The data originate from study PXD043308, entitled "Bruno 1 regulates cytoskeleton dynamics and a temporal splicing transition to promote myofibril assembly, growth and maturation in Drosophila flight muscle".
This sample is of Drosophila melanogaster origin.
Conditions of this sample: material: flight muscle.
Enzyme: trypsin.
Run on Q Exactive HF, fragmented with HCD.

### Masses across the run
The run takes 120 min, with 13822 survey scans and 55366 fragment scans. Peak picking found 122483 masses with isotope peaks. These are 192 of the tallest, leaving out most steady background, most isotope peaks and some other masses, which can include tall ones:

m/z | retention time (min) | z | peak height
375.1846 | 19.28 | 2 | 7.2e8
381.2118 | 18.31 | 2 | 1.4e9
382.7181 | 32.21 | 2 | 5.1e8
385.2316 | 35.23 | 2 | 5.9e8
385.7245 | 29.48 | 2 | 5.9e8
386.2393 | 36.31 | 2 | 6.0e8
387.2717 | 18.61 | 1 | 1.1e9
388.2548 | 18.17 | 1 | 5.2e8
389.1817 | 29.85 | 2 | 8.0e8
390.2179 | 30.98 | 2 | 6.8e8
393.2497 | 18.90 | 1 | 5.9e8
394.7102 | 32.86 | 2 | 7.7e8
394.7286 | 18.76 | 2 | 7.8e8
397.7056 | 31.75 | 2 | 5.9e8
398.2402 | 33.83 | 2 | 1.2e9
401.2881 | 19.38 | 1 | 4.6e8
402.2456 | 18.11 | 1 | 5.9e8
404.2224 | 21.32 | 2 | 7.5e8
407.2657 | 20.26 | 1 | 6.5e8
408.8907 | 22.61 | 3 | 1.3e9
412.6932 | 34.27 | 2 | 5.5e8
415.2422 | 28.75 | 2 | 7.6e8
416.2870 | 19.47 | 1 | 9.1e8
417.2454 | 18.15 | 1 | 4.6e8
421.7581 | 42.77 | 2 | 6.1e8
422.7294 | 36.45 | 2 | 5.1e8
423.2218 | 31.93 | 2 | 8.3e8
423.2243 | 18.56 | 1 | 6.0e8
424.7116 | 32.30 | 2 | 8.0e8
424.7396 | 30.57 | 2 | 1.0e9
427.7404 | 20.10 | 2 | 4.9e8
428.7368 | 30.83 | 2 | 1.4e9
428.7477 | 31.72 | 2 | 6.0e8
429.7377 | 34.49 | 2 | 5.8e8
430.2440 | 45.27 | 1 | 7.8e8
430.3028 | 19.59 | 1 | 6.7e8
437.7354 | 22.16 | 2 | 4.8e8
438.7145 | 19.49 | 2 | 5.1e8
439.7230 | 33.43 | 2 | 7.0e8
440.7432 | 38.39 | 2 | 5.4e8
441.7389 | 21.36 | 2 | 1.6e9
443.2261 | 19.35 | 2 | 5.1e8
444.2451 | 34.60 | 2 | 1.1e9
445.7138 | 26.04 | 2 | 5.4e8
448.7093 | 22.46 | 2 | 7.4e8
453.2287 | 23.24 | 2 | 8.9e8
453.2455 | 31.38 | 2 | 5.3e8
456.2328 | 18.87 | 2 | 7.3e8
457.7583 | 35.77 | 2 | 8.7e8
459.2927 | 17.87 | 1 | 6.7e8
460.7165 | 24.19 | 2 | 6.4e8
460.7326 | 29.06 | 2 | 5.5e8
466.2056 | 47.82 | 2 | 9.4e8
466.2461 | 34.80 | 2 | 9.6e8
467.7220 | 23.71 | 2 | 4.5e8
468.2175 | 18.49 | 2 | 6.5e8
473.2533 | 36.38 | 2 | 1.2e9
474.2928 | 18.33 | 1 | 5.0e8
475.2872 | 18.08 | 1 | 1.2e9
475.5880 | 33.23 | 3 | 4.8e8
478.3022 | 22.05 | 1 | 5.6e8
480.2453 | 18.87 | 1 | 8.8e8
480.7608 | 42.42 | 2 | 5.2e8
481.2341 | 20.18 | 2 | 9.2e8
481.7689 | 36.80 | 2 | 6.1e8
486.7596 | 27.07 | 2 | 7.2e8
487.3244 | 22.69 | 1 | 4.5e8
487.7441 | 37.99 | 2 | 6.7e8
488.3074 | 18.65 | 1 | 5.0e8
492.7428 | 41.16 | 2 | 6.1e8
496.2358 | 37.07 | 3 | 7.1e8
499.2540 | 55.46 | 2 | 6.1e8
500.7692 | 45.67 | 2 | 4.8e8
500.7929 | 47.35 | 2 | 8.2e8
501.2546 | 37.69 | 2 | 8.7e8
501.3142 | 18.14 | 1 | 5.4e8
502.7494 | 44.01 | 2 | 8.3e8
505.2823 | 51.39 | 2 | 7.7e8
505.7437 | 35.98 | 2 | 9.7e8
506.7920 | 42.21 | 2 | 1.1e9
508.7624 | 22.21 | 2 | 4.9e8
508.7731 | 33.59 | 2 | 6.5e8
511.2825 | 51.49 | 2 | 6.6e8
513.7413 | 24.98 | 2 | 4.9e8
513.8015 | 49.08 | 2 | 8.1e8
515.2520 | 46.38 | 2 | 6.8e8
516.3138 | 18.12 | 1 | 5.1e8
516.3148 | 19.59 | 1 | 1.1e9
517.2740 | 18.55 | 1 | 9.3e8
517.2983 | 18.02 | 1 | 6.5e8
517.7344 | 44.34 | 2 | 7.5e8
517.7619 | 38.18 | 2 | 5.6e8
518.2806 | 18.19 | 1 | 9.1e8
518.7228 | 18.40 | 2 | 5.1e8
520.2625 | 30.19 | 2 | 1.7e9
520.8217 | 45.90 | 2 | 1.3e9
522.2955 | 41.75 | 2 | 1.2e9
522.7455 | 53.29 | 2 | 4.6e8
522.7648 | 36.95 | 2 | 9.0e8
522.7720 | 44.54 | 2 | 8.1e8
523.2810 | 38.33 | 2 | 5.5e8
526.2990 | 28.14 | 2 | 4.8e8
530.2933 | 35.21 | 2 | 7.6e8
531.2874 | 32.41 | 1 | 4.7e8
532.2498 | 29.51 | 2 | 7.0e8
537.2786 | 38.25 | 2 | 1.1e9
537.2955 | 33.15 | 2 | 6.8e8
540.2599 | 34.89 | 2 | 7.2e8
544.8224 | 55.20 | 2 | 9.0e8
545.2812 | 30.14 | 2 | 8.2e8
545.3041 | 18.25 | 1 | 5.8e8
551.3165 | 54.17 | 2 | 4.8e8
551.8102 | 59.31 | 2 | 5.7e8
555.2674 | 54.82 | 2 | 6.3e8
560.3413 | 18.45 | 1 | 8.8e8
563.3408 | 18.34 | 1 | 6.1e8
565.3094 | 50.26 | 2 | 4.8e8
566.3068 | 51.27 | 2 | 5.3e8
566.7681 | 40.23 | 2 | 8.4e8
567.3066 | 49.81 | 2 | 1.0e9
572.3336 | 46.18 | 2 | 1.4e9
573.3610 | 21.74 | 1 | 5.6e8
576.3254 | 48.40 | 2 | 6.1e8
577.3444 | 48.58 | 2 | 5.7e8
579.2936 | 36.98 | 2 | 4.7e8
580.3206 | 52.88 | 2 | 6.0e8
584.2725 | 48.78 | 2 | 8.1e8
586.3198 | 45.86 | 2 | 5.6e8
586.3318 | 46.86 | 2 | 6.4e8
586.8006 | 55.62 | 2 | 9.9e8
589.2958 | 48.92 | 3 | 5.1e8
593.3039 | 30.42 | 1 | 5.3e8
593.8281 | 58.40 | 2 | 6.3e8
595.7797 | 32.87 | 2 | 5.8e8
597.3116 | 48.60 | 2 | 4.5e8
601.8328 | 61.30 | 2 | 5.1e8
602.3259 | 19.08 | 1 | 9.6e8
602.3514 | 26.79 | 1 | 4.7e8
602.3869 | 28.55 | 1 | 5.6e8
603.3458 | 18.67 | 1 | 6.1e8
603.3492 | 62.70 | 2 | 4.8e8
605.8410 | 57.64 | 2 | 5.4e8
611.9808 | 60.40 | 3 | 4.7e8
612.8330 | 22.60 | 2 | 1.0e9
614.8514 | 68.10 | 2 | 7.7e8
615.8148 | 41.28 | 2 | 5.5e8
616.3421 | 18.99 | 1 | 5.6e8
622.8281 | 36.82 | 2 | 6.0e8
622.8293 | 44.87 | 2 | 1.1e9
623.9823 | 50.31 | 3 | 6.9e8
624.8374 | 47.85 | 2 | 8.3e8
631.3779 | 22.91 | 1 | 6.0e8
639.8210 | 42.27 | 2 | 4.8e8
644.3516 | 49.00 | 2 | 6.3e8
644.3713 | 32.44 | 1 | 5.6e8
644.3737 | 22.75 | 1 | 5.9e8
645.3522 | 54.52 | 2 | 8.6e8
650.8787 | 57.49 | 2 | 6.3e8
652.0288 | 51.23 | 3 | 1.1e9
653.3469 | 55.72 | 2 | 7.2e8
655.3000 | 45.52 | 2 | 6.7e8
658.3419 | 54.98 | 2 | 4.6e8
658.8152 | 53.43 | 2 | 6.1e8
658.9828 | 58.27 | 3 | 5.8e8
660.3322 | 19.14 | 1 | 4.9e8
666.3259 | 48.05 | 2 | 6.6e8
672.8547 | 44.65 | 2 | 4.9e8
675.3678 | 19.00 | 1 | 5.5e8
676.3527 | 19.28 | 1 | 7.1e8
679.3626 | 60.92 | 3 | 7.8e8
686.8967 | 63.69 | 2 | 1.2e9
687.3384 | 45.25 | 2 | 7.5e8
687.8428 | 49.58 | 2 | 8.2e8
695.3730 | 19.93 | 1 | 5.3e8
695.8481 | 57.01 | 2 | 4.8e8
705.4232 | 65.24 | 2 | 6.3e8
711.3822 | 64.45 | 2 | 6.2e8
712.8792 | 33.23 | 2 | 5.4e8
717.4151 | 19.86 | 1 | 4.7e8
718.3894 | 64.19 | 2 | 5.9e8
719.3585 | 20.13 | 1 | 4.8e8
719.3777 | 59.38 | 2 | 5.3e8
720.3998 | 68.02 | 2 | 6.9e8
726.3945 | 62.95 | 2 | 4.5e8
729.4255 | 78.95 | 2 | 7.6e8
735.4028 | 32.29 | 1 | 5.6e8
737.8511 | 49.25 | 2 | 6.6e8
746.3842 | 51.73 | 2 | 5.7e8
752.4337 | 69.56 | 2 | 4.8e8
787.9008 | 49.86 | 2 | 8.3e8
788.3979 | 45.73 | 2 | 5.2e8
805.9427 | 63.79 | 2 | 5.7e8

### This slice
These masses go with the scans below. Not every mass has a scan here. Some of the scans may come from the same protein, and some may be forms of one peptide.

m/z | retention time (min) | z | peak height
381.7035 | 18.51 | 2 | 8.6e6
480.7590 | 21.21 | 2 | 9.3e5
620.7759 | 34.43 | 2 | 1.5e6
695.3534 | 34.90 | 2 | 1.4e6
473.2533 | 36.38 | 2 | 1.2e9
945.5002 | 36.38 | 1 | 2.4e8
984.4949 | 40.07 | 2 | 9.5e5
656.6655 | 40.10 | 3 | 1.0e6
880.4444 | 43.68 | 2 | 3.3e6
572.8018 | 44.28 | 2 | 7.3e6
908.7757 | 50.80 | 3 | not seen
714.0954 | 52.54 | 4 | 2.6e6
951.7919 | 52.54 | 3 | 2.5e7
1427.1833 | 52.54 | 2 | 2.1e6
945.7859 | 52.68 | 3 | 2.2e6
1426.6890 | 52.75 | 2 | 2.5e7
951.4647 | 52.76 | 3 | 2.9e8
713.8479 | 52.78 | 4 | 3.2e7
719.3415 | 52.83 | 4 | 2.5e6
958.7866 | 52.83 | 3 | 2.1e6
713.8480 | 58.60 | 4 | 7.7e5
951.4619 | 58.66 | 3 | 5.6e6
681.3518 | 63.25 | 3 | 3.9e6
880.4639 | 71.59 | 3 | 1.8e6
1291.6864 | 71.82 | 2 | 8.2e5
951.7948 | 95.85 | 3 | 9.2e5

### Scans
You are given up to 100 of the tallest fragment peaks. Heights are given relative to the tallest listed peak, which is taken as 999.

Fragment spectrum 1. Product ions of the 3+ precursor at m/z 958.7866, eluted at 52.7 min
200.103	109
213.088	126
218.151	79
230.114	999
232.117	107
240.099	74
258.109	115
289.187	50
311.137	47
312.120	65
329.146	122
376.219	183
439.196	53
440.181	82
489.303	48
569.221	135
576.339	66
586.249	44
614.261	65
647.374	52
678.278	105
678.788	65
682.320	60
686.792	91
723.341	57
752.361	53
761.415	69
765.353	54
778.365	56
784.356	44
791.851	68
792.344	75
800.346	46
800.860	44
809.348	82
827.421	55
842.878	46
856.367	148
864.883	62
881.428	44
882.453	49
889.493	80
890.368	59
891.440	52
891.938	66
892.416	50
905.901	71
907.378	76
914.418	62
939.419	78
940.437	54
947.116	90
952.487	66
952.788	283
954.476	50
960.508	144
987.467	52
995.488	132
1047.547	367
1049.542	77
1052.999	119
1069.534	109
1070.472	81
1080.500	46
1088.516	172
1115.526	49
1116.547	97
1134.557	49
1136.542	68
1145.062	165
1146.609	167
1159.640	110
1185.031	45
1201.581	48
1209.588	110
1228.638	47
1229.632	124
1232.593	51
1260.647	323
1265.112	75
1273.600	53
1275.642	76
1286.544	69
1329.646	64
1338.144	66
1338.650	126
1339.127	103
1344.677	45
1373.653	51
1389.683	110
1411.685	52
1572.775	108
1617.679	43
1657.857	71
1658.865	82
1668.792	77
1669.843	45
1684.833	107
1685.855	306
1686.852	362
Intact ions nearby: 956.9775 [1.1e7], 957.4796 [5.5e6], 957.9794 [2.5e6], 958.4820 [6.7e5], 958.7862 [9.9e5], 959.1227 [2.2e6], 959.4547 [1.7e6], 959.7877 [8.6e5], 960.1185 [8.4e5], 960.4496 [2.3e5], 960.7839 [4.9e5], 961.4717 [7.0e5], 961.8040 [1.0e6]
Match: QAEQELADAHEQLNEVSAQNASISAAK + a sodium ion in place of a proton (+21.982 Da) (site open)
Assignment confidence: probable
Alternatives: none found
Protein: Myosin heavy chain, muscle (Mhc, P05661)
Ion assignments: 200.10 (b2); 218.15 (y2); 230.11 (internal SAA); 240.10 (internal EQ-H2O); 258.11 (internal EQ); 289.19 (y3); 311.14 (b3-H2O); 312.12 (b3-NH3); 329.15 (b3); 376.22 (y4); 439.20 (b4-H2O); 440.18 (b4-NH3); 489.30 (y5); 569.22 (b5-NH3); 576.34 (y6); 586.25 (b5); 647.37 (y7); 678.28 (b12-NH3^2); 686.79 (b12^2); 752.36 (b7-H2O); 761.42 (y8); 791.85 (b14-NH3^2); 800.35 (b14^2); 856.37 (b15-NH3^2); 864.88 (b15^2); 891.44 (y17^2); 891.94 (y17^2 13C); 905.90 (b16-NH3^2); 914.42 (b16^2); 939.42 (b9-NH3); 952.79 (precursor-H2O^3); 960.51 (y10); 995.49 (y19^2); 1047.55 (y11); 1053.00 (y20^2); 1088.52 (y21^2); 1136.54 (y22-NH3^2); 1145.06 (y22^2); 1146.61 (y12); 1185.03 (b22-NH3^2); 1209.59 (y23^2); 1265.11 (y24-NH3^2); 1273.60 (y24^2); 1275.64 (y13); 1338.14 (y25^2); 1338.65 (y25^2 13C); 1373.65 (y26^2); 1389.68 (y14)

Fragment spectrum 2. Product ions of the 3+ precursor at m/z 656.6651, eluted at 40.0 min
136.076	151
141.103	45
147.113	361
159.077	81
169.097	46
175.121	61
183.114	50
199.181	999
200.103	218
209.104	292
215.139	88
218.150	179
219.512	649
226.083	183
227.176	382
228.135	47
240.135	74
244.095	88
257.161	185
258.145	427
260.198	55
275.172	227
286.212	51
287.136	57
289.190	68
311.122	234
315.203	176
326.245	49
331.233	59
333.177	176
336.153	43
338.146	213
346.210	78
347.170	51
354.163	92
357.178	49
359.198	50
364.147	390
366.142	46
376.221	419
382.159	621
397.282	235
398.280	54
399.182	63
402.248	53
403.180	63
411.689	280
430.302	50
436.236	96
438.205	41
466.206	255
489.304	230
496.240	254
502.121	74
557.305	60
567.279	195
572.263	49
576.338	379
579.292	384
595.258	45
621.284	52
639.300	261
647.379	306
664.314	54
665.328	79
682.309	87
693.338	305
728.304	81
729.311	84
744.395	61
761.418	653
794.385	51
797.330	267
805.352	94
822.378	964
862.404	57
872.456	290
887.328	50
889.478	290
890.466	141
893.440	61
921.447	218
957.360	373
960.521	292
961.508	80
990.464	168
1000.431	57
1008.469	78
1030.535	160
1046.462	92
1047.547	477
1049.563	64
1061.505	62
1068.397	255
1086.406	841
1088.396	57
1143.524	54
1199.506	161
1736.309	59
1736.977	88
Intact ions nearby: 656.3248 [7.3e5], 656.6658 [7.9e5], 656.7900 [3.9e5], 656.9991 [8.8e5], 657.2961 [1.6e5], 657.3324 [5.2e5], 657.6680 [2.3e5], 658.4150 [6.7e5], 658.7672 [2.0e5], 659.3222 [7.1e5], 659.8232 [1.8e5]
Compared with scan 1, the neutral mass is about 906.36 Da lighter. The peaks in common include scan 1's y3, y4, y5, y6, y7, y8, y10 and y11. Shifted by that mass, divided by the ion's charge: scan 1's b14^2 to 347.17 (b6^2 here).
Match: AHEQLNEVSAQNASISAAK
Assignment confidence: confident
Alternatives: none found
Protein: Myosin heavy chain, muscle (Mhc, P05661)
Ion assignments: 147.11 (y1); 159.08 (internal SA); 200.10 (internal AQ); 209.10 (b2); 218.15 (y2); 226.08 (internal NE-H2O); 228.14 (internal LN); 240.14 (internal VSA-H2O); 244.10 (internal NE); 258.15 (internal VSA); 287.14 (internal SAQ); 289.19 (y3); 338.15 (b3); 347.17 (b6^2); 357.18 (internal LNE); 359.20 (y4-NH3); 376.22 (y4); 403.18 (b7-NH3^2); 411.69 (b7^2); 436.24 (y9-H2O^2); 466.21 (b4); 489.30 (y5); 576.34 (y6); 579.29 (b5); 647.38 (y7); 693.34 (b6); 744.40 (y8-NH3); 761.42 (y8); 794.39 (a7); 805.35 (b7-NH3); 822.38 (b7); 872.46 (y9-NH3); 889.48 (y9); 921.45 (b8); 960.52 (y10); 990.46 (b9-H2O); 1008.47 (b9); 1030.54 (y11-NH3); 1047.55 (y11); 1061.51 (b10-H2O)

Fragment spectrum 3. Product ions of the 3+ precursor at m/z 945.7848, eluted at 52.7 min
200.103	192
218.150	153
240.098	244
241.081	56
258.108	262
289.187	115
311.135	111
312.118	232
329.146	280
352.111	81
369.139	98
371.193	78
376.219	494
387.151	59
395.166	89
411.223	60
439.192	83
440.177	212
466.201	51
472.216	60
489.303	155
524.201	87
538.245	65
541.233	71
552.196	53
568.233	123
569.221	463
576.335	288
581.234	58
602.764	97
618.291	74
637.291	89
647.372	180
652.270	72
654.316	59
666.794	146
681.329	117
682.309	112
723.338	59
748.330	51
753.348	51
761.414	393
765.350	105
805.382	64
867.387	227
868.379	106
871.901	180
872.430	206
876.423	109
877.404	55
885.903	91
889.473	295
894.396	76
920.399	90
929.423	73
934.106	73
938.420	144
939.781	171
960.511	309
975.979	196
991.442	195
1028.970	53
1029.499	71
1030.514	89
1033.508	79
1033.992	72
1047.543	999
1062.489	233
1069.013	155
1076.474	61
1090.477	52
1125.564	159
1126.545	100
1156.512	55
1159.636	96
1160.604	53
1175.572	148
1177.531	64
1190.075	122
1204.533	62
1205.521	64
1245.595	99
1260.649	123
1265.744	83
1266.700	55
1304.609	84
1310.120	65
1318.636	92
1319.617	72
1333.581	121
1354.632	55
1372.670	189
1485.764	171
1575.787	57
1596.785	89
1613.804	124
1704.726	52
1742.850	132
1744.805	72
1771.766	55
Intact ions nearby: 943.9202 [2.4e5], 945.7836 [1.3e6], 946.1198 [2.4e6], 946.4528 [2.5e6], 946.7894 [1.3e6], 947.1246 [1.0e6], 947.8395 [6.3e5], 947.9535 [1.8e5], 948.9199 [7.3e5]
Relative to scan 1, this peptide measures about 39.01 Da lighter. Shared peaks include scan 1's y3, y4, y5, y6, y7, y8, y10 and y11.
Match: [Gln->pyro-Glu]-QAEQELADAHEQLNEVSAQNASISAAK
Assignment confidence: confident
Alternatives: none found
Protein: Myosin heavy chain, muscle (Mhc, P05661)
Ion assignments: 200.10 (internal AQ); 218.15 (y2); 240.10 (internal EQ-H2O); 258.11 (internal EQ); 289.19 (y3); 311.14 (internal AEQ-H2O); 312.12 (b3); 329.15 (internal AEQ); 369.14 (internal EQE-H2O); 371.19 (internal QEL); 376.22 (y4); 387.15 (internal EQE); 395.17 (internal HEQ); 440.18 (b4); 466.20 (internal AHEQ); 489.30 (y5); 552.20 (b5-NH3); 569.22 (b5); 576.34 (y6); 647.37 (y7); 682.31 (b6); 753.35 (b7); 761.41 (y8); 885.90 (b16-H2O^2); 889.47 (y9); 929.42 (b17-H2O^2); 938.42 (b17^2); 939.78 (precursor-H2O^3); 960.51 (y10); 975.98 (y19-NH3^2); 1028.97 (b19-H2O^2); 1030.51 (y11-NH3); 1047.54 (y11); 1069.01 (y21-NH3^2); 1076.47 (b10); 1190.08 (y23-NH3^2); 1318.64 (y25-NH3^2); 1372.67 (y14-NH3); 1485.76 (y15-NH3); 1613.80 (y16-NH3); 1742.85 (y17-NH3); 1771.77 (b16-NH3)

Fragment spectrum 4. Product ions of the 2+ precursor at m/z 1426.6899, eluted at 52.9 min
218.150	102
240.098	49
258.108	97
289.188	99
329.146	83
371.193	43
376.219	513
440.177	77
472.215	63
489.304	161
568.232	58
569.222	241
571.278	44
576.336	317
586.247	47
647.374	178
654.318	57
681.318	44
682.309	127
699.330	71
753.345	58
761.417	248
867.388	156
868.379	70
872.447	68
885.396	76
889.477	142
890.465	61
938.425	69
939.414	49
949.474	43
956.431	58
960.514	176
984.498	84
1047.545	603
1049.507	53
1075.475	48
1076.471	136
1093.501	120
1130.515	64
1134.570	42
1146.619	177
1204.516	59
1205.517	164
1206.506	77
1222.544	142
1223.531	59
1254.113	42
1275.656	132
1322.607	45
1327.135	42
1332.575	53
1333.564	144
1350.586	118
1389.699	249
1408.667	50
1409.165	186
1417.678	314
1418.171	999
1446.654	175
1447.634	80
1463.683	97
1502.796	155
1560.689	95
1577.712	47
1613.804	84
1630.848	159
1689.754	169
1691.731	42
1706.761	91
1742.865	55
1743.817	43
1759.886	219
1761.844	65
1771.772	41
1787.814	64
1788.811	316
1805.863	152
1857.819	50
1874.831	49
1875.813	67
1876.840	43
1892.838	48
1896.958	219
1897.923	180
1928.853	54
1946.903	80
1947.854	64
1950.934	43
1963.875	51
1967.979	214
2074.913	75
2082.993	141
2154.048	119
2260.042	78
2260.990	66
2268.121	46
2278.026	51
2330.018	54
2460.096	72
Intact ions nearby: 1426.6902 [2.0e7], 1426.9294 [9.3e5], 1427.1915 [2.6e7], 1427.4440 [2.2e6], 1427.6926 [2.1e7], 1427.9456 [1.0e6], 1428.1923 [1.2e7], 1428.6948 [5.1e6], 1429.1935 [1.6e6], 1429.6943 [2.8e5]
Against scan 3, the neutral mass is about 17.03 Da heavier. Recurring here: that scan's y4, y5, y6, y7, y8, y9, y10 and y11. Moved by the same mass: scan 3's b3 to 329.15, b5 to 586.25, b6 to 699.33, b10 to 1093.50.
Match: QAEQELADAHEQLNEVSAQNASISAAK
Assignment confidence: confident
Alternatives: none found
Protein: Myosin heavy chain, muscle (Mhc, P05661)
Ion assignments: 218.15 (y2); 240.10 (internal EQ-H2O); 258.11 (internal EQ); 289.19 (y3); 329.15 (b3); 371.19 (internal QEL); 376.22 (y4); 440.18 (b4-NH3); 489.30 (y5); 568.23 (b5-H2O); 569.22 (b5-NH3); 576.34 (y6); 586.25 (b5); 647.37 (y7); 681.32 (b6-H2O); 682.31 (b6-NH3); 699.33 (b6); 753.35 (b7-NH3); 761.42 (y8); 867.39 (b8-H2O); 868.38 (b8-NH3); 872.45 (y9-NH3); 885.40 (b8); 889.48 (y9); 938.43 (b9-H2O); 939.41 (b9-NH3); 956.43 (b9); 960.51 (y10); 984.50 (y19^2); 1047.55 (y11); 1075.48 (b10-H2O); 1076.47 (b10-NH3); 1093.50 (b10); 1130.52 (b21-NH3^2); 1146.62 (y12); 1204.52 (b11-H2O); 1205.52 (b11-NH3); 1222.54 (b11); 1254.11 (y24-NH3^2); 1275.66 (y13); 1322.61 (a12); 1327.14 (y25^2); 1332.58 (b12-H2O); 1333.56 (b12-NH3); 1350.59 (b12); 1389.70 (y14); 1417.68 (precursor-H2O^2); 1418.17 (precursor-NH3^2); 1446.65 (b13-NH3); 1463.68 (b13); 1502.80 (y15); 1560.69 (b14-NH3); 1577.71 (b14); 1613.80 (y16-NH3); 1630.85 (y16); 1689.75 (b15-NH3); 1706.76 (b15); 1742.87 (y17-NH3); 1759.89 (y17); 1787.81 (b16-H2O); 1788.81 (b16-NH3); 1874.83 (b17-H2O); 1896.96 (y18); 1950.93 (y19-NH3); 1967.98 (y19); 2074.91 (b19-NH3); 2082.99 (y20); 2154.05 (y21); 2260.04 (b21-NH3)

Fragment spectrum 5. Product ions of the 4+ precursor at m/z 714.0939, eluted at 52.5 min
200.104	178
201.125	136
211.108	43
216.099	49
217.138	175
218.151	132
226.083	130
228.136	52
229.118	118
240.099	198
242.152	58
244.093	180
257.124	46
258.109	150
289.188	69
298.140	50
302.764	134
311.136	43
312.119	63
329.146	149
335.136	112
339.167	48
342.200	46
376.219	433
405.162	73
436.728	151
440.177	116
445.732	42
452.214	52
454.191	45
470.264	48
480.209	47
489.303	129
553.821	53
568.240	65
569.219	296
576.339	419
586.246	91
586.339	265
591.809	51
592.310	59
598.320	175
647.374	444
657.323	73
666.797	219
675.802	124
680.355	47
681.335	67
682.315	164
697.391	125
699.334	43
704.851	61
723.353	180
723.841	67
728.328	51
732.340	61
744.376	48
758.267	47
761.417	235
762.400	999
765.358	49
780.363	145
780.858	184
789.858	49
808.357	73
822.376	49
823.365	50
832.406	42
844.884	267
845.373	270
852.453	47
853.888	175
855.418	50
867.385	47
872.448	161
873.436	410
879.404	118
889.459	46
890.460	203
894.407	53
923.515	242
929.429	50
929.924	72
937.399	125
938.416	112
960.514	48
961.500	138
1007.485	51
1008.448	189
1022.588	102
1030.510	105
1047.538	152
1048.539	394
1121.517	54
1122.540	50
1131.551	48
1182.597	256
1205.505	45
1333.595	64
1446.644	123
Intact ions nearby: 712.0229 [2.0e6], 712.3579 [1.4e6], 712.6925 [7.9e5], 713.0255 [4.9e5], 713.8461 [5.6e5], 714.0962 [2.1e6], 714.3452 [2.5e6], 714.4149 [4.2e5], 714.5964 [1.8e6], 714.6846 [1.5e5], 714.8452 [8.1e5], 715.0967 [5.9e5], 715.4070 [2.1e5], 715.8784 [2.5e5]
Relative to scan 4, this peptide measures about 0.98 Da heavier. Recurring here: that scan's b5, b6, y2, y3, y4, y5, y6 and y7. Moved by the same mass: scan 4's y8 to 762.40, y9 to 890.46, y10 to 961.50, y11 to 1048.54.
Match: QAEQELADAHEQLNEVSAQN[Deamidated]ASISAAK
Assignment confidence: probable
Alternatives: none found
Protein: Myosin heavy chain, muscle (Mhc, P05661)
Ion assignments: 200.10 (b2); 201.13 (y2-NH3); 211.11 (internal EV-H2O); 216.10 (internal NE-CO); 218.15 (y2); 226.08 (internal NE-H2O); 228.14 (internal LN); 229.12 (internal EV); 240.10 (internal EQ-H2O); 242.15 (internal QL); 244.09 (internal NE); 258.11 (internal EQ); 289.19 (y3); 311.14 (b3-H2O); 312.12 (b3-NH3); 329.15 (b3); 376.22 (y4); 436.73 (y9-H2O^2); 440.18 (b4-NH3); 445.73 (y9^2); 489.30 (y5); 568.24 (b5-H2O); 569.22 (b5-NH3); 576.34 (y6); 586.25 (b5); 647.37 (y7); 666.80 (b12-H2O^2); 675.80 (b12^2); 682.32 (b6-NH3); 699.33 (b6); 723.84 (b13-NH3^2); 732.34 (b13^2); 762.40 (y8); 780.36 (b14-H2O^2); 780.86 (b14-NH3^2); 844.88 (b15-H2O^2); 845.37 (b15-NH3^2); 853.89 (b15^2); 867.39 (b8-H2O); 872.45 (y9-H2O); 873.44 (y9-NH3); 890.46 (y9); 894.41 (b16-H2O^2); 938.42 (b9-H2O); 961.50 (y10); 1030.51 (y11-H2O); 1048.54 (y11); 1205.51 (b11-NH3); 1446.64 (b13-NH3)

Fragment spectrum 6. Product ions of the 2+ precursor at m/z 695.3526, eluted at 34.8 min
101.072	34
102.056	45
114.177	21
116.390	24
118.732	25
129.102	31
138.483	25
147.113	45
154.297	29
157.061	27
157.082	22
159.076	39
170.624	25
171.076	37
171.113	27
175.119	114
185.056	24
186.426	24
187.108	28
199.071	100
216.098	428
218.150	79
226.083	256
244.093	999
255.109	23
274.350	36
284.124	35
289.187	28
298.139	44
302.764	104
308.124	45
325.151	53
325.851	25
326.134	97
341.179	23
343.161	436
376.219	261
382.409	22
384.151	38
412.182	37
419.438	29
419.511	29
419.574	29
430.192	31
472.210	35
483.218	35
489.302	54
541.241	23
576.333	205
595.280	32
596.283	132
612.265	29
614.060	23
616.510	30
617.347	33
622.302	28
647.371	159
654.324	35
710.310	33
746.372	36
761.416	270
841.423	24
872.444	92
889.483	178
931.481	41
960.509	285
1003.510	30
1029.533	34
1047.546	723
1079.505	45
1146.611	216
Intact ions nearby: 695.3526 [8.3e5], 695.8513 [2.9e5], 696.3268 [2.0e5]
Relative to scan 2, the neutral mass is about 578.28 Da lighter. Recurring here: scan 2's y3, y4, y5, y6, y7, y8, y10 and y11. Moved by the same mass: scan 2's b7 to 244.09 (b2 here), b8 to 343.16 (b3 here), b9 to 430.19 (b4 here).
Match: NEVSAQNASISAAK
Assignment confidence: confident
Alternatives: none found
Protein: Myosin heavy chain, muscle (Mhc, P05661)
Ion assignments: 101.07 (imm. Q); 102.06 (imm. E); 129.10 (y1-H2O); 147.11 (y1); 159.08 (internal SA); 187.11 (internal VS); 216.10 (a2); 218.15 (y2); 226.08 (b2-H2O); 244.09 (b2); 289.19 (y3); 325.15 (b3-H2O); 326.13 (b3-NH3); 343.16 (b3); 376.22 (y4); 412.18 (b4-H2O); 430.19 (b4); 483.22 (b5-H2O); 489.30 (y5); 576.33 (y6); 612.27 (b6-NH3); 647.37 (y7); 761.42 (y8); 872.44 (y9-NH3); 960.51 (y10); 1029.53 (y11-H2O); 1047.55 (y11); 1146.61 (y12)

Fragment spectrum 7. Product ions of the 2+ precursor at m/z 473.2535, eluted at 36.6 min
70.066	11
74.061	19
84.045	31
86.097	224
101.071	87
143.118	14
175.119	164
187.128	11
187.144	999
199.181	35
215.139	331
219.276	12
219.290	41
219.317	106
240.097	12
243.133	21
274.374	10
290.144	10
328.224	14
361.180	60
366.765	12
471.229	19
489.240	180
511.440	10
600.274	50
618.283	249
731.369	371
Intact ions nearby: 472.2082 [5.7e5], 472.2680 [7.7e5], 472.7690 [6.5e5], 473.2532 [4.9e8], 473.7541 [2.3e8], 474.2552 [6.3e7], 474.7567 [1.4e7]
Match: TLLEQADR
Assignment confidence: confident
Alternatives: none found
Protein: Myosin heavy chain, muscle (Mhc, P05661)
Ion assignments: 74.06 (a1); 84.05 (imm. E-H2O); 86.10 (imm. L/I); 101.07 (imm. Q); 175.12 (y1); 187.14 (a2); 215.14 (b2); 243.13 (internal LE); 290.14 (y2); 328.22 (b3); 361.18 (y3); 471.23 (y4-H2O); 489.24 (y4); 600.27 (y5-H2O); 618.28 (y5); 731.37 (y6)

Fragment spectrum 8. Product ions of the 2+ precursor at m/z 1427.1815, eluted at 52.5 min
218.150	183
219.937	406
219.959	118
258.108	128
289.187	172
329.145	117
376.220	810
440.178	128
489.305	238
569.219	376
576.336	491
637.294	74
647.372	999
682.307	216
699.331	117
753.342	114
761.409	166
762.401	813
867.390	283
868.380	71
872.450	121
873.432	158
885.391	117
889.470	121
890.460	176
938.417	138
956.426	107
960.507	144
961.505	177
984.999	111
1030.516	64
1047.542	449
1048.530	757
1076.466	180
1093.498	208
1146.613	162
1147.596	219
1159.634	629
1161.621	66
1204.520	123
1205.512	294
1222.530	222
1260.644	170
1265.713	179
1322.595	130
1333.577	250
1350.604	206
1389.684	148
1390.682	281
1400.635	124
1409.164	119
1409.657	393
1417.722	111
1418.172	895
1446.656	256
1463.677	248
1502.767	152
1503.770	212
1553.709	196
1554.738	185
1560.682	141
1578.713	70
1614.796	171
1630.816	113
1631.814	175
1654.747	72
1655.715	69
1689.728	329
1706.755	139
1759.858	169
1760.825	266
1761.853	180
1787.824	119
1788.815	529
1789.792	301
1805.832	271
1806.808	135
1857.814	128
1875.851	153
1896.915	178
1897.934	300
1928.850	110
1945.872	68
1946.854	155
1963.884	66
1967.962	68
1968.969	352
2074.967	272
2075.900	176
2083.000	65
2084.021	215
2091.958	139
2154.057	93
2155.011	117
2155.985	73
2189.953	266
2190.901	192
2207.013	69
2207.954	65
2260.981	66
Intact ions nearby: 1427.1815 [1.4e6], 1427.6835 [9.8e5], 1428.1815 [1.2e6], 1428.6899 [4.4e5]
Same neutral mass as scan 5, in a different charge state and at about the same time. Recurring here: scan 5's y4, y5, y6, y7, y8, y9, y10 and y11.
Match: QAEQELADAHEQLNEVSAQN[Deamidated]ASISAAK
Assignment confidence: confident
Alternatives: none found
Protein: Myosin heavy chain, muscle (Mhc, P05661)
Ion assignments: 218.15 (y2); 258.11 (internal EQ); 289.19 (y3); 329.15 (b3); 376.22 (y4); 440.18 (b4-NH3); 489.31 (y5); 569.22 (b5-NH3); 576.34 (y6); 647.37 (y7); 682.31 (b6-NH3); 699.33 (b6); 753.34 (b7-NH3); 762.40 (y8); 867.39 (b8-H2O); 868.38 (b8-NH3); 872.45 (y9-H2O); 873.43 (y9-NH3); 885.39 (b8); 890.46 (y9); 938.42 (b9-H2O); 956.43 (b9); 961.51 (y10); 985.00 (y19^2); 1030.52 (y11-H2O); 1048.53 (y11); 1076.47 (b10-NH3); 1093.50 (b10); 1147.60 (y12); 1204.52 (b11-H2O); 1205.51 (b11-NH3); 1222.53 (b11); 1322.60 (a12); 1333.58 (b12-NH3); 1350.60 (b12); 1390.68 (y14); 1418.17 (precursor-H2O^2); 1446.66 (b13-NH3); 1463.68 (b13); 1503.77 (y15); 1560.68 (b14-NH3); 1614.80 (y16-NH3); 1631.81 (y16); 1689.73 (b15-NH3); 1706.76 (b15); 1787.82 (b16-H2O); 1788.82 (b16-NH3); 1805.83 (b16); 1875.85 (b17-NH3); 1897.93 (y18); 1945.87 (b18-H2O); 1946.85 (b18-NH3); 1963.88 (b18); 1968.97 (y19); 2074.97 (b19-NH3); 2084.02 (y20); 2091.96 (b19); 2155.01 (y21); 2189.95 (b20-NH3); 2207.01 (b20); 2260.98 (b21-NH3)

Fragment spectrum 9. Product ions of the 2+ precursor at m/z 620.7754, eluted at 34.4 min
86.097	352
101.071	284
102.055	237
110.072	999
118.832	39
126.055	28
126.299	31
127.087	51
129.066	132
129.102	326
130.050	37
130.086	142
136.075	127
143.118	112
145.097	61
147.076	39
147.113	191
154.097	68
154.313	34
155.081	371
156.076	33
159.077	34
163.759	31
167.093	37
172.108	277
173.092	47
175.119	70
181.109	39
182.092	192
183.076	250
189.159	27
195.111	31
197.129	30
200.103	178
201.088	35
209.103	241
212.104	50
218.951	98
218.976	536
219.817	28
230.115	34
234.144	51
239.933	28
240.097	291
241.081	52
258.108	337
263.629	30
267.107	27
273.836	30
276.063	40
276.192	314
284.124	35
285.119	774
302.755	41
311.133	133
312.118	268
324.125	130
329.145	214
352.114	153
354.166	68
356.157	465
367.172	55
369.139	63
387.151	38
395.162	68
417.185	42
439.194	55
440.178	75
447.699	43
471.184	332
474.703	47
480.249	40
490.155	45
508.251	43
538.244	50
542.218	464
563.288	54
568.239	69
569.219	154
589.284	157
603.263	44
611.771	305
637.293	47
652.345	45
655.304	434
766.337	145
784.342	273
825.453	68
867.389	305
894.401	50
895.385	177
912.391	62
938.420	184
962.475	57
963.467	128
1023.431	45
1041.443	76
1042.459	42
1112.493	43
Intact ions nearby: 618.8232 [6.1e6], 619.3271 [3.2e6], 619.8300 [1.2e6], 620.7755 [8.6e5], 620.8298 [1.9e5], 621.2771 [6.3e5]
Against scan 4, the neutral mass is about 1611.83 Da lighter. Shared peaks include that scan's b3. Shifted by that mass: scan 4's y19 to 356.16 (y3 here), y21 to 542.22 (y5 here).
Match: QAEQELADAHE
Assignment confidence: confident
Alternatives: none found
Protein: Myosin heavy chain, muscle (Mhc, P05661)
Ion assignments: 86.10 (imm. L/I); 101.07 (a1); 102.06 (imm. E); 110.07 (imm. H); 130.05 (y1-H2O); 172.11 (a2); 173.09 (internal AE-CO); 181.11 (internal AH-CO); 182.09 (b2-H2O); 183.08 (b2-NH3); 200.10 (b2); 201.09 (internal AE); 209.10 (internal AH); 230.12 (internal EQ-CO); 240.10 (internal EQ-H2O); 258.11 (internal EQ); 267.11 (y2-H2O); 285.12 (y2); 311.13 (b3-H2O); 312.12 (b3-NH3); 329.15 (b3); 356.16 (y3); 369.14 (internal EQE-H2O); 387.15 (internal EQE); 439.19 (b4-H2O); 440.18 (b4-NH3); 447.70 (y8-H2O^2); 471.18 (y4); 538.24 (b10-H2O^2); 542.22 (y5); 568.24 (b5-H2O); 569.22 (b5-NH3); 611.77 (precursor-H2O^2); 637.29 (y6-H2O); 655.30 (y6); 766.34 (y7-H2O); 784.34 (y7); 867.39 (b8-H2O); 894.40 (y8-H2O); 895.39 (y8-NH3); 938.42 (b9-H2O); 1023.43 (y9-H2O); 1041.44 (y9); 1112.49 (y10)

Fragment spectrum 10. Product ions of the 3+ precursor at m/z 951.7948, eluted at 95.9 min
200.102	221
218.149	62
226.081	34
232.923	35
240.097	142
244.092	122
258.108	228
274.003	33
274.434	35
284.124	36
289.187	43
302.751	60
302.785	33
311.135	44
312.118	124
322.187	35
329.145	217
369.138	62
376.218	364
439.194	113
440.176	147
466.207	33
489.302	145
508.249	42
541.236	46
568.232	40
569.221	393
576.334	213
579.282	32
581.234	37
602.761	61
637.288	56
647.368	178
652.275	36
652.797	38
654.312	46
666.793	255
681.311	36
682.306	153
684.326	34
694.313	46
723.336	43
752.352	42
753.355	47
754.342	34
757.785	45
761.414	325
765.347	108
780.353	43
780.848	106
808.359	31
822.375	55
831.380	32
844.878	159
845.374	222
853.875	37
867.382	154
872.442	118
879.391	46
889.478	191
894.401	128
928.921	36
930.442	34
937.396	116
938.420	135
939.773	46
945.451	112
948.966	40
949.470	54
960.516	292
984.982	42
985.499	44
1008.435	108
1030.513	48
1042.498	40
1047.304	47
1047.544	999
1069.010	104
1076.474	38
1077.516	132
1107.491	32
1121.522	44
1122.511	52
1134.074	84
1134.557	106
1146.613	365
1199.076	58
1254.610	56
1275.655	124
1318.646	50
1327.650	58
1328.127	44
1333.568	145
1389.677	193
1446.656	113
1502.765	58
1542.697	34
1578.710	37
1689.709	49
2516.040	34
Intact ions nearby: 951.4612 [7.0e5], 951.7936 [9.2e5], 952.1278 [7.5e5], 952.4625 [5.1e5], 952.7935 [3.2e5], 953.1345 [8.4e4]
The same neutral mass as scan 8, at another charge, but 43 min later. A modification may sit on another residue here, which would move the fragments between the two sites. Recurring here: scan 8's b3, y2, y3, y4, y5, y6, y7 and y19^2.
Match: QAEQELADAHEQ[Deamidated]LNEVSAQNASISAAK
Assignment confidence: probable
Alternatives: none found
Protein: Myosin heavy chain, muscle (Mhc, P05661)
Ion assignments: 200.10 (b2); 218.15 (y2); 226.08 (internal NE-H2O); 240.10 (internal EQ-H2O); 244.09 (internal NE); 258.11 (internal EQ); 289.19 (y3); 311.14 (b3-H2O); 312.12 (b3-NH3); 329.15 (b3); 376.22 (y4); 439.19 (b4-H2O); 440.18 (b4-NH3); 489.30 (y5); 568.23 (b5-H2O); 569.22 (b5-NH3); 576.33 (y6); 602.76 (b11-H2O^2); 647.37 (y7); 681.31 (b6-H2O); 682.31 (b6-NH3); 752.35 (b7-H2O); 761.41 (y8); 780.85 (b14-H2O^2); 845.37 (b15-H2O^2); 867.38 (b8-H2O); 872.44 (y9-NH3); 889.48 (y9); 938.42 (b9-H2O); 949.47 (y18^2); 960.52 (y10); 984.98 (y19^2); 1030.51 (y11-NH3); 1042.50 (y20^2); 1047.54 (y11); 1069.01 (y21-H2O^2); 1076.47 (b10-NH3); 1134.56 (y22^2); 1146.61 (y12); 1199.08 (y23^2); 1254.61 (y24-NH3^2); 1275.66 (y13); 1333.57 (b12-H2O); 1446.66 (b13-H2O); 1502.77 (y15); 1578.71 (b14)

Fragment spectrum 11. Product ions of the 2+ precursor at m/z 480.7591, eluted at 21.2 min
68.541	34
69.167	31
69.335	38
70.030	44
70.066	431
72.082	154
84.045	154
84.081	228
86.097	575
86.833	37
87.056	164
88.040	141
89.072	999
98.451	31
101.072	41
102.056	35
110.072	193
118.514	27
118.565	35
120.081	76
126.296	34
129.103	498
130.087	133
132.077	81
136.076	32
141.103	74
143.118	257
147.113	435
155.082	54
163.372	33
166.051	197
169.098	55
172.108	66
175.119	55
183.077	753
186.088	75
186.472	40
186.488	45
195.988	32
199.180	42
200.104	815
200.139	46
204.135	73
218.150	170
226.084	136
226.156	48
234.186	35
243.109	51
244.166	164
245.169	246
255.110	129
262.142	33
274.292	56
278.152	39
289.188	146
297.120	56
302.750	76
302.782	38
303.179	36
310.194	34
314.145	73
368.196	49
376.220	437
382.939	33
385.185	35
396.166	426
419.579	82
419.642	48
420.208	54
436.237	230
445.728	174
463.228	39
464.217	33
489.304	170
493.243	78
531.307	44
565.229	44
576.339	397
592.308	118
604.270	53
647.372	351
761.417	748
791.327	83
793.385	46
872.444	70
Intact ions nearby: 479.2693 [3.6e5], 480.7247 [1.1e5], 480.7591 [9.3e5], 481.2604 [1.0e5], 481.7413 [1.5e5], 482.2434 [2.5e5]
Relative to scan 6, this peptide measures about 429.19 Da lighter. The peaks in common include that scan's y1, y2, y3, y4, y5, y6, y7 and y8.
Match: AQNASISAAK
Assignment confidence: confident
Alternatives: none found
Protein: Myosin heavy chain, muscle (Mhc, P05661)
Ion assignments: 84.05 (imm. Q-NH3); 84.08 (imm. K-NH3); 86.10 (imm. L/I); 87.06 (imm. N); 101.07 (imm. Q); 129.10 (y1-H2O); 130.09 (y1-NH3); 147.11 (y1); 172.11 (a2); 183.08 (b2-NH3); 186.09 (internal NA); 200.10 (b2); 200.14 (y2-H2O); 218.15 (y2); 243.11 (internal QN); 289.19 (y3); 297.12 (b3-NH3); 314.15 (b3); 376.22 (y4); 385.19 (b4); 436.24 (y9-H2O^2); 489.30 (y5); 576.34 (y6); 647.37 (y7); 761.42 (y8); 872.44 (y9-NH3)

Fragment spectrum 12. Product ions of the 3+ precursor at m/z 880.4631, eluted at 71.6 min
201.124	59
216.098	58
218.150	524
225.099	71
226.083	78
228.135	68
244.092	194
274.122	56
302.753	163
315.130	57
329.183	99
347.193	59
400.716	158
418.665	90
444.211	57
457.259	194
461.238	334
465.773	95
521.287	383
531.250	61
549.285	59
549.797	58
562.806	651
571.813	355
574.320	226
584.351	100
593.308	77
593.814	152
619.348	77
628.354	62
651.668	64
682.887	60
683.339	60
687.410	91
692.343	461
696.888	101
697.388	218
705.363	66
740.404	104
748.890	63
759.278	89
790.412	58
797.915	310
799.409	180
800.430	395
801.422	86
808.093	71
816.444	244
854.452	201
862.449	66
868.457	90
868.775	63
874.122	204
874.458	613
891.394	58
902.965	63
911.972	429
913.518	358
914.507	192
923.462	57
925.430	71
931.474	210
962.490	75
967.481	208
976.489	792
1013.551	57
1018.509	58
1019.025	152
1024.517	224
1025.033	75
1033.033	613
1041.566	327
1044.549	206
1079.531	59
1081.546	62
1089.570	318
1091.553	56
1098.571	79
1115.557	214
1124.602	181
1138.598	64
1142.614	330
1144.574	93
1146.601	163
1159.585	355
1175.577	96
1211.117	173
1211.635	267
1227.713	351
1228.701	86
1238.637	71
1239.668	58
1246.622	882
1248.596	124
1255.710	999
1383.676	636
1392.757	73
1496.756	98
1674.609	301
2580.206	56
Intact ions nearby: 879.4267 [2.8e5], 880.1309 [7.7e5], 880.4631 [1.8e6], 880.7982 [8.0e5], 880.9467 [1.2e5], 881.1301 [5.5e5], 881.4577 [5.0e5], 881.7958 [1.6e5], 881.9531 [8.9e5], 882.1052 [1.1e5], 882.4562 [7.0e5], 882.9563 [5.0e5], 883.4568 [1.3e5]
Match: RK[Carboxymethyl]LESELQTLHSDLDELLNEAK
Assignment confidence: unlikely
Alternatives: none found
Protein: Myosin heavy chain, muscle (Mhc, P05661), if the peptide is right
Ion assignments: 201.12 (y2-NH3); 218.15 (y2); 315.13 (internal NEA); 329.18 (y3-H2O); 347.19 (y3); 444.21 (y4-NH3); 461.24 (y4); 574.32 (y5); 683.34 (y12-H2O^2); 687.41 (y6); 692.34 (y12^2); 697.39 (b11^2); 748.89 (y13^2); 790.41 (y14-H2O^2); 799.41 (y14^2); 801.42 (b6); 816.44 (y7); 874.46 (precursor-H2O^3); 914.51 (b7); 931.47 (y8); 1019.03 (y18-H2O^2); 1024.52 (b17-H2O^2); 1044.55 (y9); 1081.55 (b18-NH3^2); 1159.59 (y10); 1238.64 (b21-NH3^2); 1239.67 (b10-NH3); 1246.62 (y11); 1383.68 (y12); 1496.76 (y13)

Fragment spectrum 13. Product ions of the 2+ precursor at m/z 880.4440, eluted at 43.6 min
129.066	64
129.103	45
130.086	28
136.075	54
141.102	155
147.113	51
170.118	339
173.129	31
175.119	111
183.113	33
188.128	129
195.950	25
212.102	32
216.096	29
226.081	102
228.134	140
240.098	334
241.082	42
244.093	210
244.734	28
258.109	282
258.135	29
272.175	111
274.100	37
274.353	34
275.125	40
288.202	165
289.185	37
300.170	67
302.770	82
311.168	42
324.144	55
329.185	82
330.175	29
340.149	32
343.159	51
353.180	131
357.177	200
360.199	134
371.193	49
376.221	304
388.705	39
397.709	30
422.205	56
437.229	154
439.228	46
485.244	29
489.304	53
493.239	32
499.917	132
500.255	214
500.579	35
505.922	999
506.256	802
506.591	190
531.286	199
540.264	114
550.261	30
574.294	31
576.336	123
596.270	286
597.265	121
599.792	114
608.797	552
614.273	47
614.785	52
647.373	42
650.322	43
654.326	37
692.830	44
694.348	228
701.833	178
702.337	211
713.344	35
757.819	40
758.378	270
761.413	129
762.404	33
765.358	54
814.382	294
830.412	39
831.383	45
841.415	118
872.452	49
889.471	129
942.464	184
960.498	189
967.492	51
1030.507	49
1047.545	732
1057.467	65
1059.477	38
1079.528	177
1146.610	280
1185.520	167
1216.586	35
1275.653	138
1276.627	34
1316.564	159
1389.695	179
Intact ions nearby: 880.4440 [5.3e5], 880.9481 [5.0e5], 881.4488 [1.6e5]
Relative to scan 2, this peptide measures about 208.10 Da lighter. Recurring here: that scan's y3, y4, y5, y6, y7, y8, y9 and y11. Moved by the same mass: that scan's b4 to 258.11 (b2 here), b5 to 371.19 (b3 here), b6 to 485.24 (b4 here), b7 to 614.27 (b5 here), b8 to 713.34 (b6 here).
Match: EQLNEVSAQNASISAAK
Assignment confidence: confident
Alternatives: none found
Protein: Myosin heavy chain, muscle (Mhc, P05661)
Ion assignments: 129.10 (y1-H2O); 130.09 (y1-NH3); 147.11 (y1); 240.10 (b2-H2O); 241.08 (b2-NH3); 258.11 (b2); 289.19 (y3); 343.16 (internal NEV); 353.18 (b3-H2O); 357.18 (internal LNE); 371.19 (b3); 376.22 (y4); 485.24 (b4); 489.30 (y5); 576.34 (y6); 596.27 (b5-H2O); 614.27 (b5); 647.37 (y7); 713.34 (b6); 761.41 (y8); 872.45 (y9-NH3); 889.47 (y9); 960.50 (y10); 1030.51 (y11-NH3); 1047.55 (y11); 1146.61 (y12); 1275.65 (y13); 1389.70 (y14)

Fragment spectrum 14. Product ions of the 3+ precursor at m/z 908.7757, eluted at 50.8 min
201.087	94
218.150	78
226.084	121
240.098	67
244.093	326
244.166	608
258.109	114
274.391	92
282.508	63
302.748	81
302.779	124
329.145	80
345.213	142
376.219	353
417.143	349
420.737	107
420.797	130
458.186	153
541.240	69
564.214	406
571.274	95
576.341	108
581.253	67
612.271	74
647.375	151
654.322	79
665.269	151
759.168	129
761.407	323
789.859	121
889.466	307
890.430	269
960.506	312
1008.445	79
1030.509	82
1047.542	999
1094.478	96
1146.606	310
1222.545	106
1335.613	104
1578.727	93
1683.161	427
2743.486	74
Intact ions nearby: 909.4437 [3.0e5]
Relative to scan 4, the neutral mass is about 128.06 Da lighter. The peaks in common include that scan's y4, y6, y7, y8, y9, y10, y11 and y12. Moved by the same mass: scan 4's b3 to 201.09 (b2 here), b5 to 458.19 (b4 here), b6 to 571.27 (b5 here), b11 to 1094.48 (b10 here), b12 to 1222.55 (b11 here).
Match: AEQELADAHEQLNEVSAQNASISAAK
Assignment confidence: confident
Alternatives: none found
Protein: Myosin heavy chain, muscle (Mhc, P05661)
Ion assignments: 201.09 (b2); 218.15 (y2); 226.08 (internal NE-H2O); 240.10 (internal EQ-H2O); 244.09 (internal NE); 258.11 (internal EQ); 329.15 (b3); 376.22 (y4); 458.19 (b4); 571.27 (b5); 576.34 (y6); 647.38 (y7); 761.41 (y8); 789.86 (b14^2); 889.47 (y9); 960.51 (y10); 1030.51 (y11-NH3); 1047.54 (y11); 1094.48 (b10); 1146.61 (y12); 1222.55 (b11); 1335.61 (b12); 1578.73 (b14)

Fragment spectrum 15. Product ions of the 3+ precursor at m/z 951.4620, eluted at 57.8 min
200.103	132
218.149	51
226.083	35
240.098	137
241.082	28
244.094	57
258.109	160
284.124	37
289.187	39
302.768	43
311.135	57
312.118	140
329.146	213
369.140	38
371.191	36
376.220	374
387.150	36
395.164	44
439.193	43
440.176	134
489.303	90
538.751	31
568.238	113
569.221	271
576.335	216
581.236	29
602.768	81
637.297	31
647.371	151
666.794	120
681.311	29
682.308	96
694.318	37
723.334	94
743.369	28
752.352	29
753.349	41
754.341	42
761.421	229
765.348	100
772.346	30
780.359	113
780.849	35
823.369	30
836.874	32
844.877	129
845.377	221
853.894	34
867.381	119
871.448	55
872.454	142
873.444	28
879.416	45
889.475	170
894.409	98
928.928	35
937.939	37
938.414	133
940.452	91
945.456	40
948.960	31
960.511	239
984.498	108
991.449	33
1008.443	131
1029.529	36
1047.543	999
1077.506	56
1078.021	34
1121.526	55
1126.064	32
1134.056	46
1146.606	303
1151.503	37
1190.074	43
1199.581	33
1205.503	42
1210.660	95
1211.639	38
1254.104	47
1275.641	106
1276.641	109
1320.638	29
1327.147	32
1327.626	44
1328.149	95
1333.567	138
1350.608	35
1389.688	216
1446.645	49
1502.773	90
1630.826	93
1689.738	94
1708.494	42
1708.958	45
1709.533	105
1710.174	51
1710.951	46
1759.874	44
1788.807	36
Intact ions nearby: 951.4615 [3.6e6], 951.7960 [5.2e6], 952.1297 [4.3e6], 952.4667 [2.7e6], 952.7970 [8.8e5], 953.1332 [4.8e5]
The same neutral mass as scan 4, in a different charge state, but 5 min later. Shared peaks include that scan's y12, y13, y14, y15, y16, y17, y19^2 and y25^2.
Match: QAEQELADAHEQLNEVSAQNASISAAK
Assignment confidence: confident
Alternatives: none found
Protein: Myosin heavy chain, muscle (Mhc, P05661)
Ion assignments: 200.10 (b2); 218.15 (y2); 226.08 (internal NE-H2O); 240.10 (internal EQ-H2O); 244.09 (internal NE); 258.11 (internal EQ); 289.19 (y3); 311.14 (b3-H2O); 312.12 (b3-NH3); 329.15 (b3); 369.14 (internal EQE-H2O); 371.19 (internal QEL); 376.22 (y4); 387.15 (internal EQE); 395.16 (internal HEQ); 439.19 (b4-H2O); 440.18 (b4-NH3); 489.30 (y5); 568.24 (b5-H2O); 569.22 (b5-NH3); 576.34 (y6); 602.77 (b11-H2O^2); 647.37 (y7); 666.79 (b12-H2O^2); 681.31 (b6-H2O); 682.31 (b6-NH3); 723.33 (b13-H2O^2); 743.37 (y15-NH3^2); 752.35 (b7-H2O); 753.35 (b7-NH3); 761.42 (y8); 780.36 (b14-H2O^2); 780.85 (b14-NH3^2); 844.88 (b15-H2O^2); 845.38 (b15-NH3^2); 853.89 (b15^2); 867.38 (b8-H2O); 871.45 (y9-H2O); 872.45 (y9-NH3); 889.48 (y9); 894.41 (b16-H2O^2); 937.94 (b17-H2O^2); 938.41 (b9-H2O); 940.45 (y18-NH3^2); 945.46 (precursor-H2O^3); 948.96 (y18^2); 960.51 (y10); 984.50 (y19^2); 1029.53 (y11-H2O); 1047.54 (y11); 1077.51 (y21^2); 1134.06 (y22^2); 1146.61 (y12); 1190.07 (y23-NH3^2); 1205.50 (b11-NH3); 1254.10 (y24-NH3^2); 1275.64 (y13); 1276.64 (y13 13C); 1327.15 (y25^2); 1333.57 (b12-NH3); 1350.61 (b12); 1389.69 (y14); 1446.65 (b13-NH3); 1502.77 (y15); 1630.83 (y16); 1689.74 (b15-NH3); 1759.87 (y17); 1788.81 (b16-NH3)

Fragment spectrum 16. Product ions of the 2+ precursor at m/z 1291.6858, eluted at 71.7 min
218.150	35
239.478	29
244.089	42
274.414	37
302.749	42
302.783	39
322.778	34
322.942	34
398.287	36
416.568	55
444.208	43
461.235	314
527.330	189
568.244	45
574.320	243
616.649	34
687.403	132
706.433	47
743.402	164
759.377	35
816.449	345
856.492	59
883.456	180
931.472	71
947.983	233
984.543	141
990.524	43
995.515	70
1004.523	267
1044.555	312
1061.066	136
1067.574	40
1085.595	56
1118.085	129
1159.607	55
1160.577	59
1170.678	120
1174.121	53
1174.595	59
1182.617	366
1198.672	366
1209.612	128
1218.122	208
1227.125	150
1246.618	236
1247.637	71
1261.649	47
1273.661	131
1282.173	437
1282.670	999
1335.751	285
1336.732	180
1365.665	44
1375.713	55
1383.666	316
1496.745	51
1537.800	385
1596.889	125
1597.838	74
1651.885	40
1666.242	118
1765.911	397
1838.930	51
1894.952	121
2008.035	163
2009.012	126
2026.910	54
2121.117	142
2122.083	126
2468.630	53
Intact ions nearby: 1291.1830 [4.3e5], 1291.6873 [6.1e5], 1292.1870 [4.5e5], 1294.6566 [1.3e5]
Match: RKLESELQTLHSDLDELLNEAK with an M+1 precursor
Assignment confidence: confident
Alternatives: none found
Protein: Myosin heavy chain, muscle (Mhc, P05661)
Ion assignments: 218.15 (y2); 398.29 (b3); 444.21 (y4-NH3); 461.24 (y4); 527.33 (b4); 574.32 (y5); 687.40 (y6); 743.40 (b6); 816.45 (y7); 856.49 (b7); 883.46 (b15^2); 931.47 (y8); 947.98 (b16^2); 984.54 (b8); 995.52 (b17-H2O^2); 1004.52 (b17^2); 1044.56 (y9); 1061.07 (b18^2); 1067.57 (b9-H2O); 1085.60 (b9); 1118.09 (b19^2); 1170.68 (a10); 1182.62 (b20^2); 1198.67 (b10); 1209.61 (b21-NH3^2); 1218.12 (b21^2); 1246.62 (y11); 1282.17 (precursor-H2O^2); 1282.67 (precursor-NH3^2); 1335.75 (b11); 1365.67 (y12-H2O); 1383.67 (y12); 1496.75 (y13); 1537.80 (b13); 1765.91 (b15); 1838.93 (y16); 1894.95 (b16); 2008.04 (b17); 2121.12 (b18)

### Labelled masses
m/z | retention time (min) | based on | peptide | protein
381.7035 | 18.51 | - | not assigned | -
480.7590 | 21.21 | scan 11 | AQNASISAAK | Mhc
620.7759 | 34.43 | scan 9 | QAEQELADAHE | Mhc
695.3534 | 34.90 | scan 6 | NEVSAQNASISAAK | Mhc
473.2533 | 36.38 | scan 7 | TLLEQADR | Mhc
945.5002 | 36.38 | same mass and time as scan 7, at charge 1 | TLLEQADR | Mhc
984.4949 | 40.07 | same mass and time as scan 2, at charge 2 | AHEQLNEVSAQNASISAAK | Mhc
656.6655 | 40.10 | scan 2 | AHEQLNEVSAQNASISAAK | Mhc
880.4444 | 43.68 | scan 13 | EQLNEVSAQNASISAAK | Mhc
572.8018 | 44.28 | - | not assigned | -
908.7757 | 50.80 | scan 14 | AEQELADAHEQLNEVSAQNASISAAK | Mhc
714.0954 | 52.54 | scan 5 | QAEQELADAHEQLNEVSAQN[Deamidated]ASISAAK | Mhc
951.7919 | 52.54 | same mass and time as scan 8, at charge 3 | QAEQELADAHEQLNEVSAQN[Deamidated]ASISAAK | Mhc
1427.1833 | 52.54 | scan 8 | QAEQELADAHEQLNEVSAQN[Deamidated]ASISAAK | Mhc
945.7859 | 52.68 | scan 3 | [Gln->pyro-Glu]-QAEQELADAHEQLNEVSAQNASISAAK | Mhc
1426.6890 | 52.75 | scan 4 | QAEQELADAHEQLNEVSAQNASISAAK | Mhc
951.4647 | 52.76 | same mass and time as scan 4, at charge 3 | QAEQELADAHEQLNEVSAQNASISAAK | Mhc
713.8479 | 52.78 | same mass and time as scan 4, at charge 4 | QAEQELADAHEQLNEVSAQNASISAAK | Mhc
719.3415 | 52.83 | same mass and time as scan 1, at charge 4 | QAEQELADAHEQLNEVSAQNASISAAK with a sodium ion in place of a proton (+21.982 Da); the site is not settled | Mhc
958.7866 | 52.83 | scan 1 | QAEQELADAHEQLNEVSAQNASISAAK and a sodium ion in place of a proton (+21.982 Da), position not fixed by the fragments | Mhc
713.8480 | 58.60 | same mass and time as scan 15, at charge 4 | QAEQELADAHEQLNEVSAQNASISAAK | Mhc
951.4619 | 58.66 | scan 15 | QAEQELADAHEQLNEVSAQNASISAAK | Mhc
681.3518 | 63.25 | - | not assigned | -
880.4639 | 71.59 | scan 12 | RK[Carboxymethyl]LESELQTLHSDLDELLNEAK (only a guess) | Mhc, if the peptide is right
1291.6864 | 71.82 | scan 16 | RKLESELQTLHSDLDELLNEAK with an M+1 precursor | Mhc
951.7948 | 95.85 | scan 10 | QAEQELADAHEQ[Deamidated]LNEVSAQNASISAAK | Mhc

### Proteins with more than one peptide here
- Scans 1, 2, 3, 4, 5, 6, 7, 8, 9, 10, 11, 13, 14, 15 and 16: 9 peptides of Myosin heavy chain, muscle (Mhc, P05661). These scans cover residues 1689-1696 and 1700-1748 of its 1962 residues. Scan 12 may belong here too.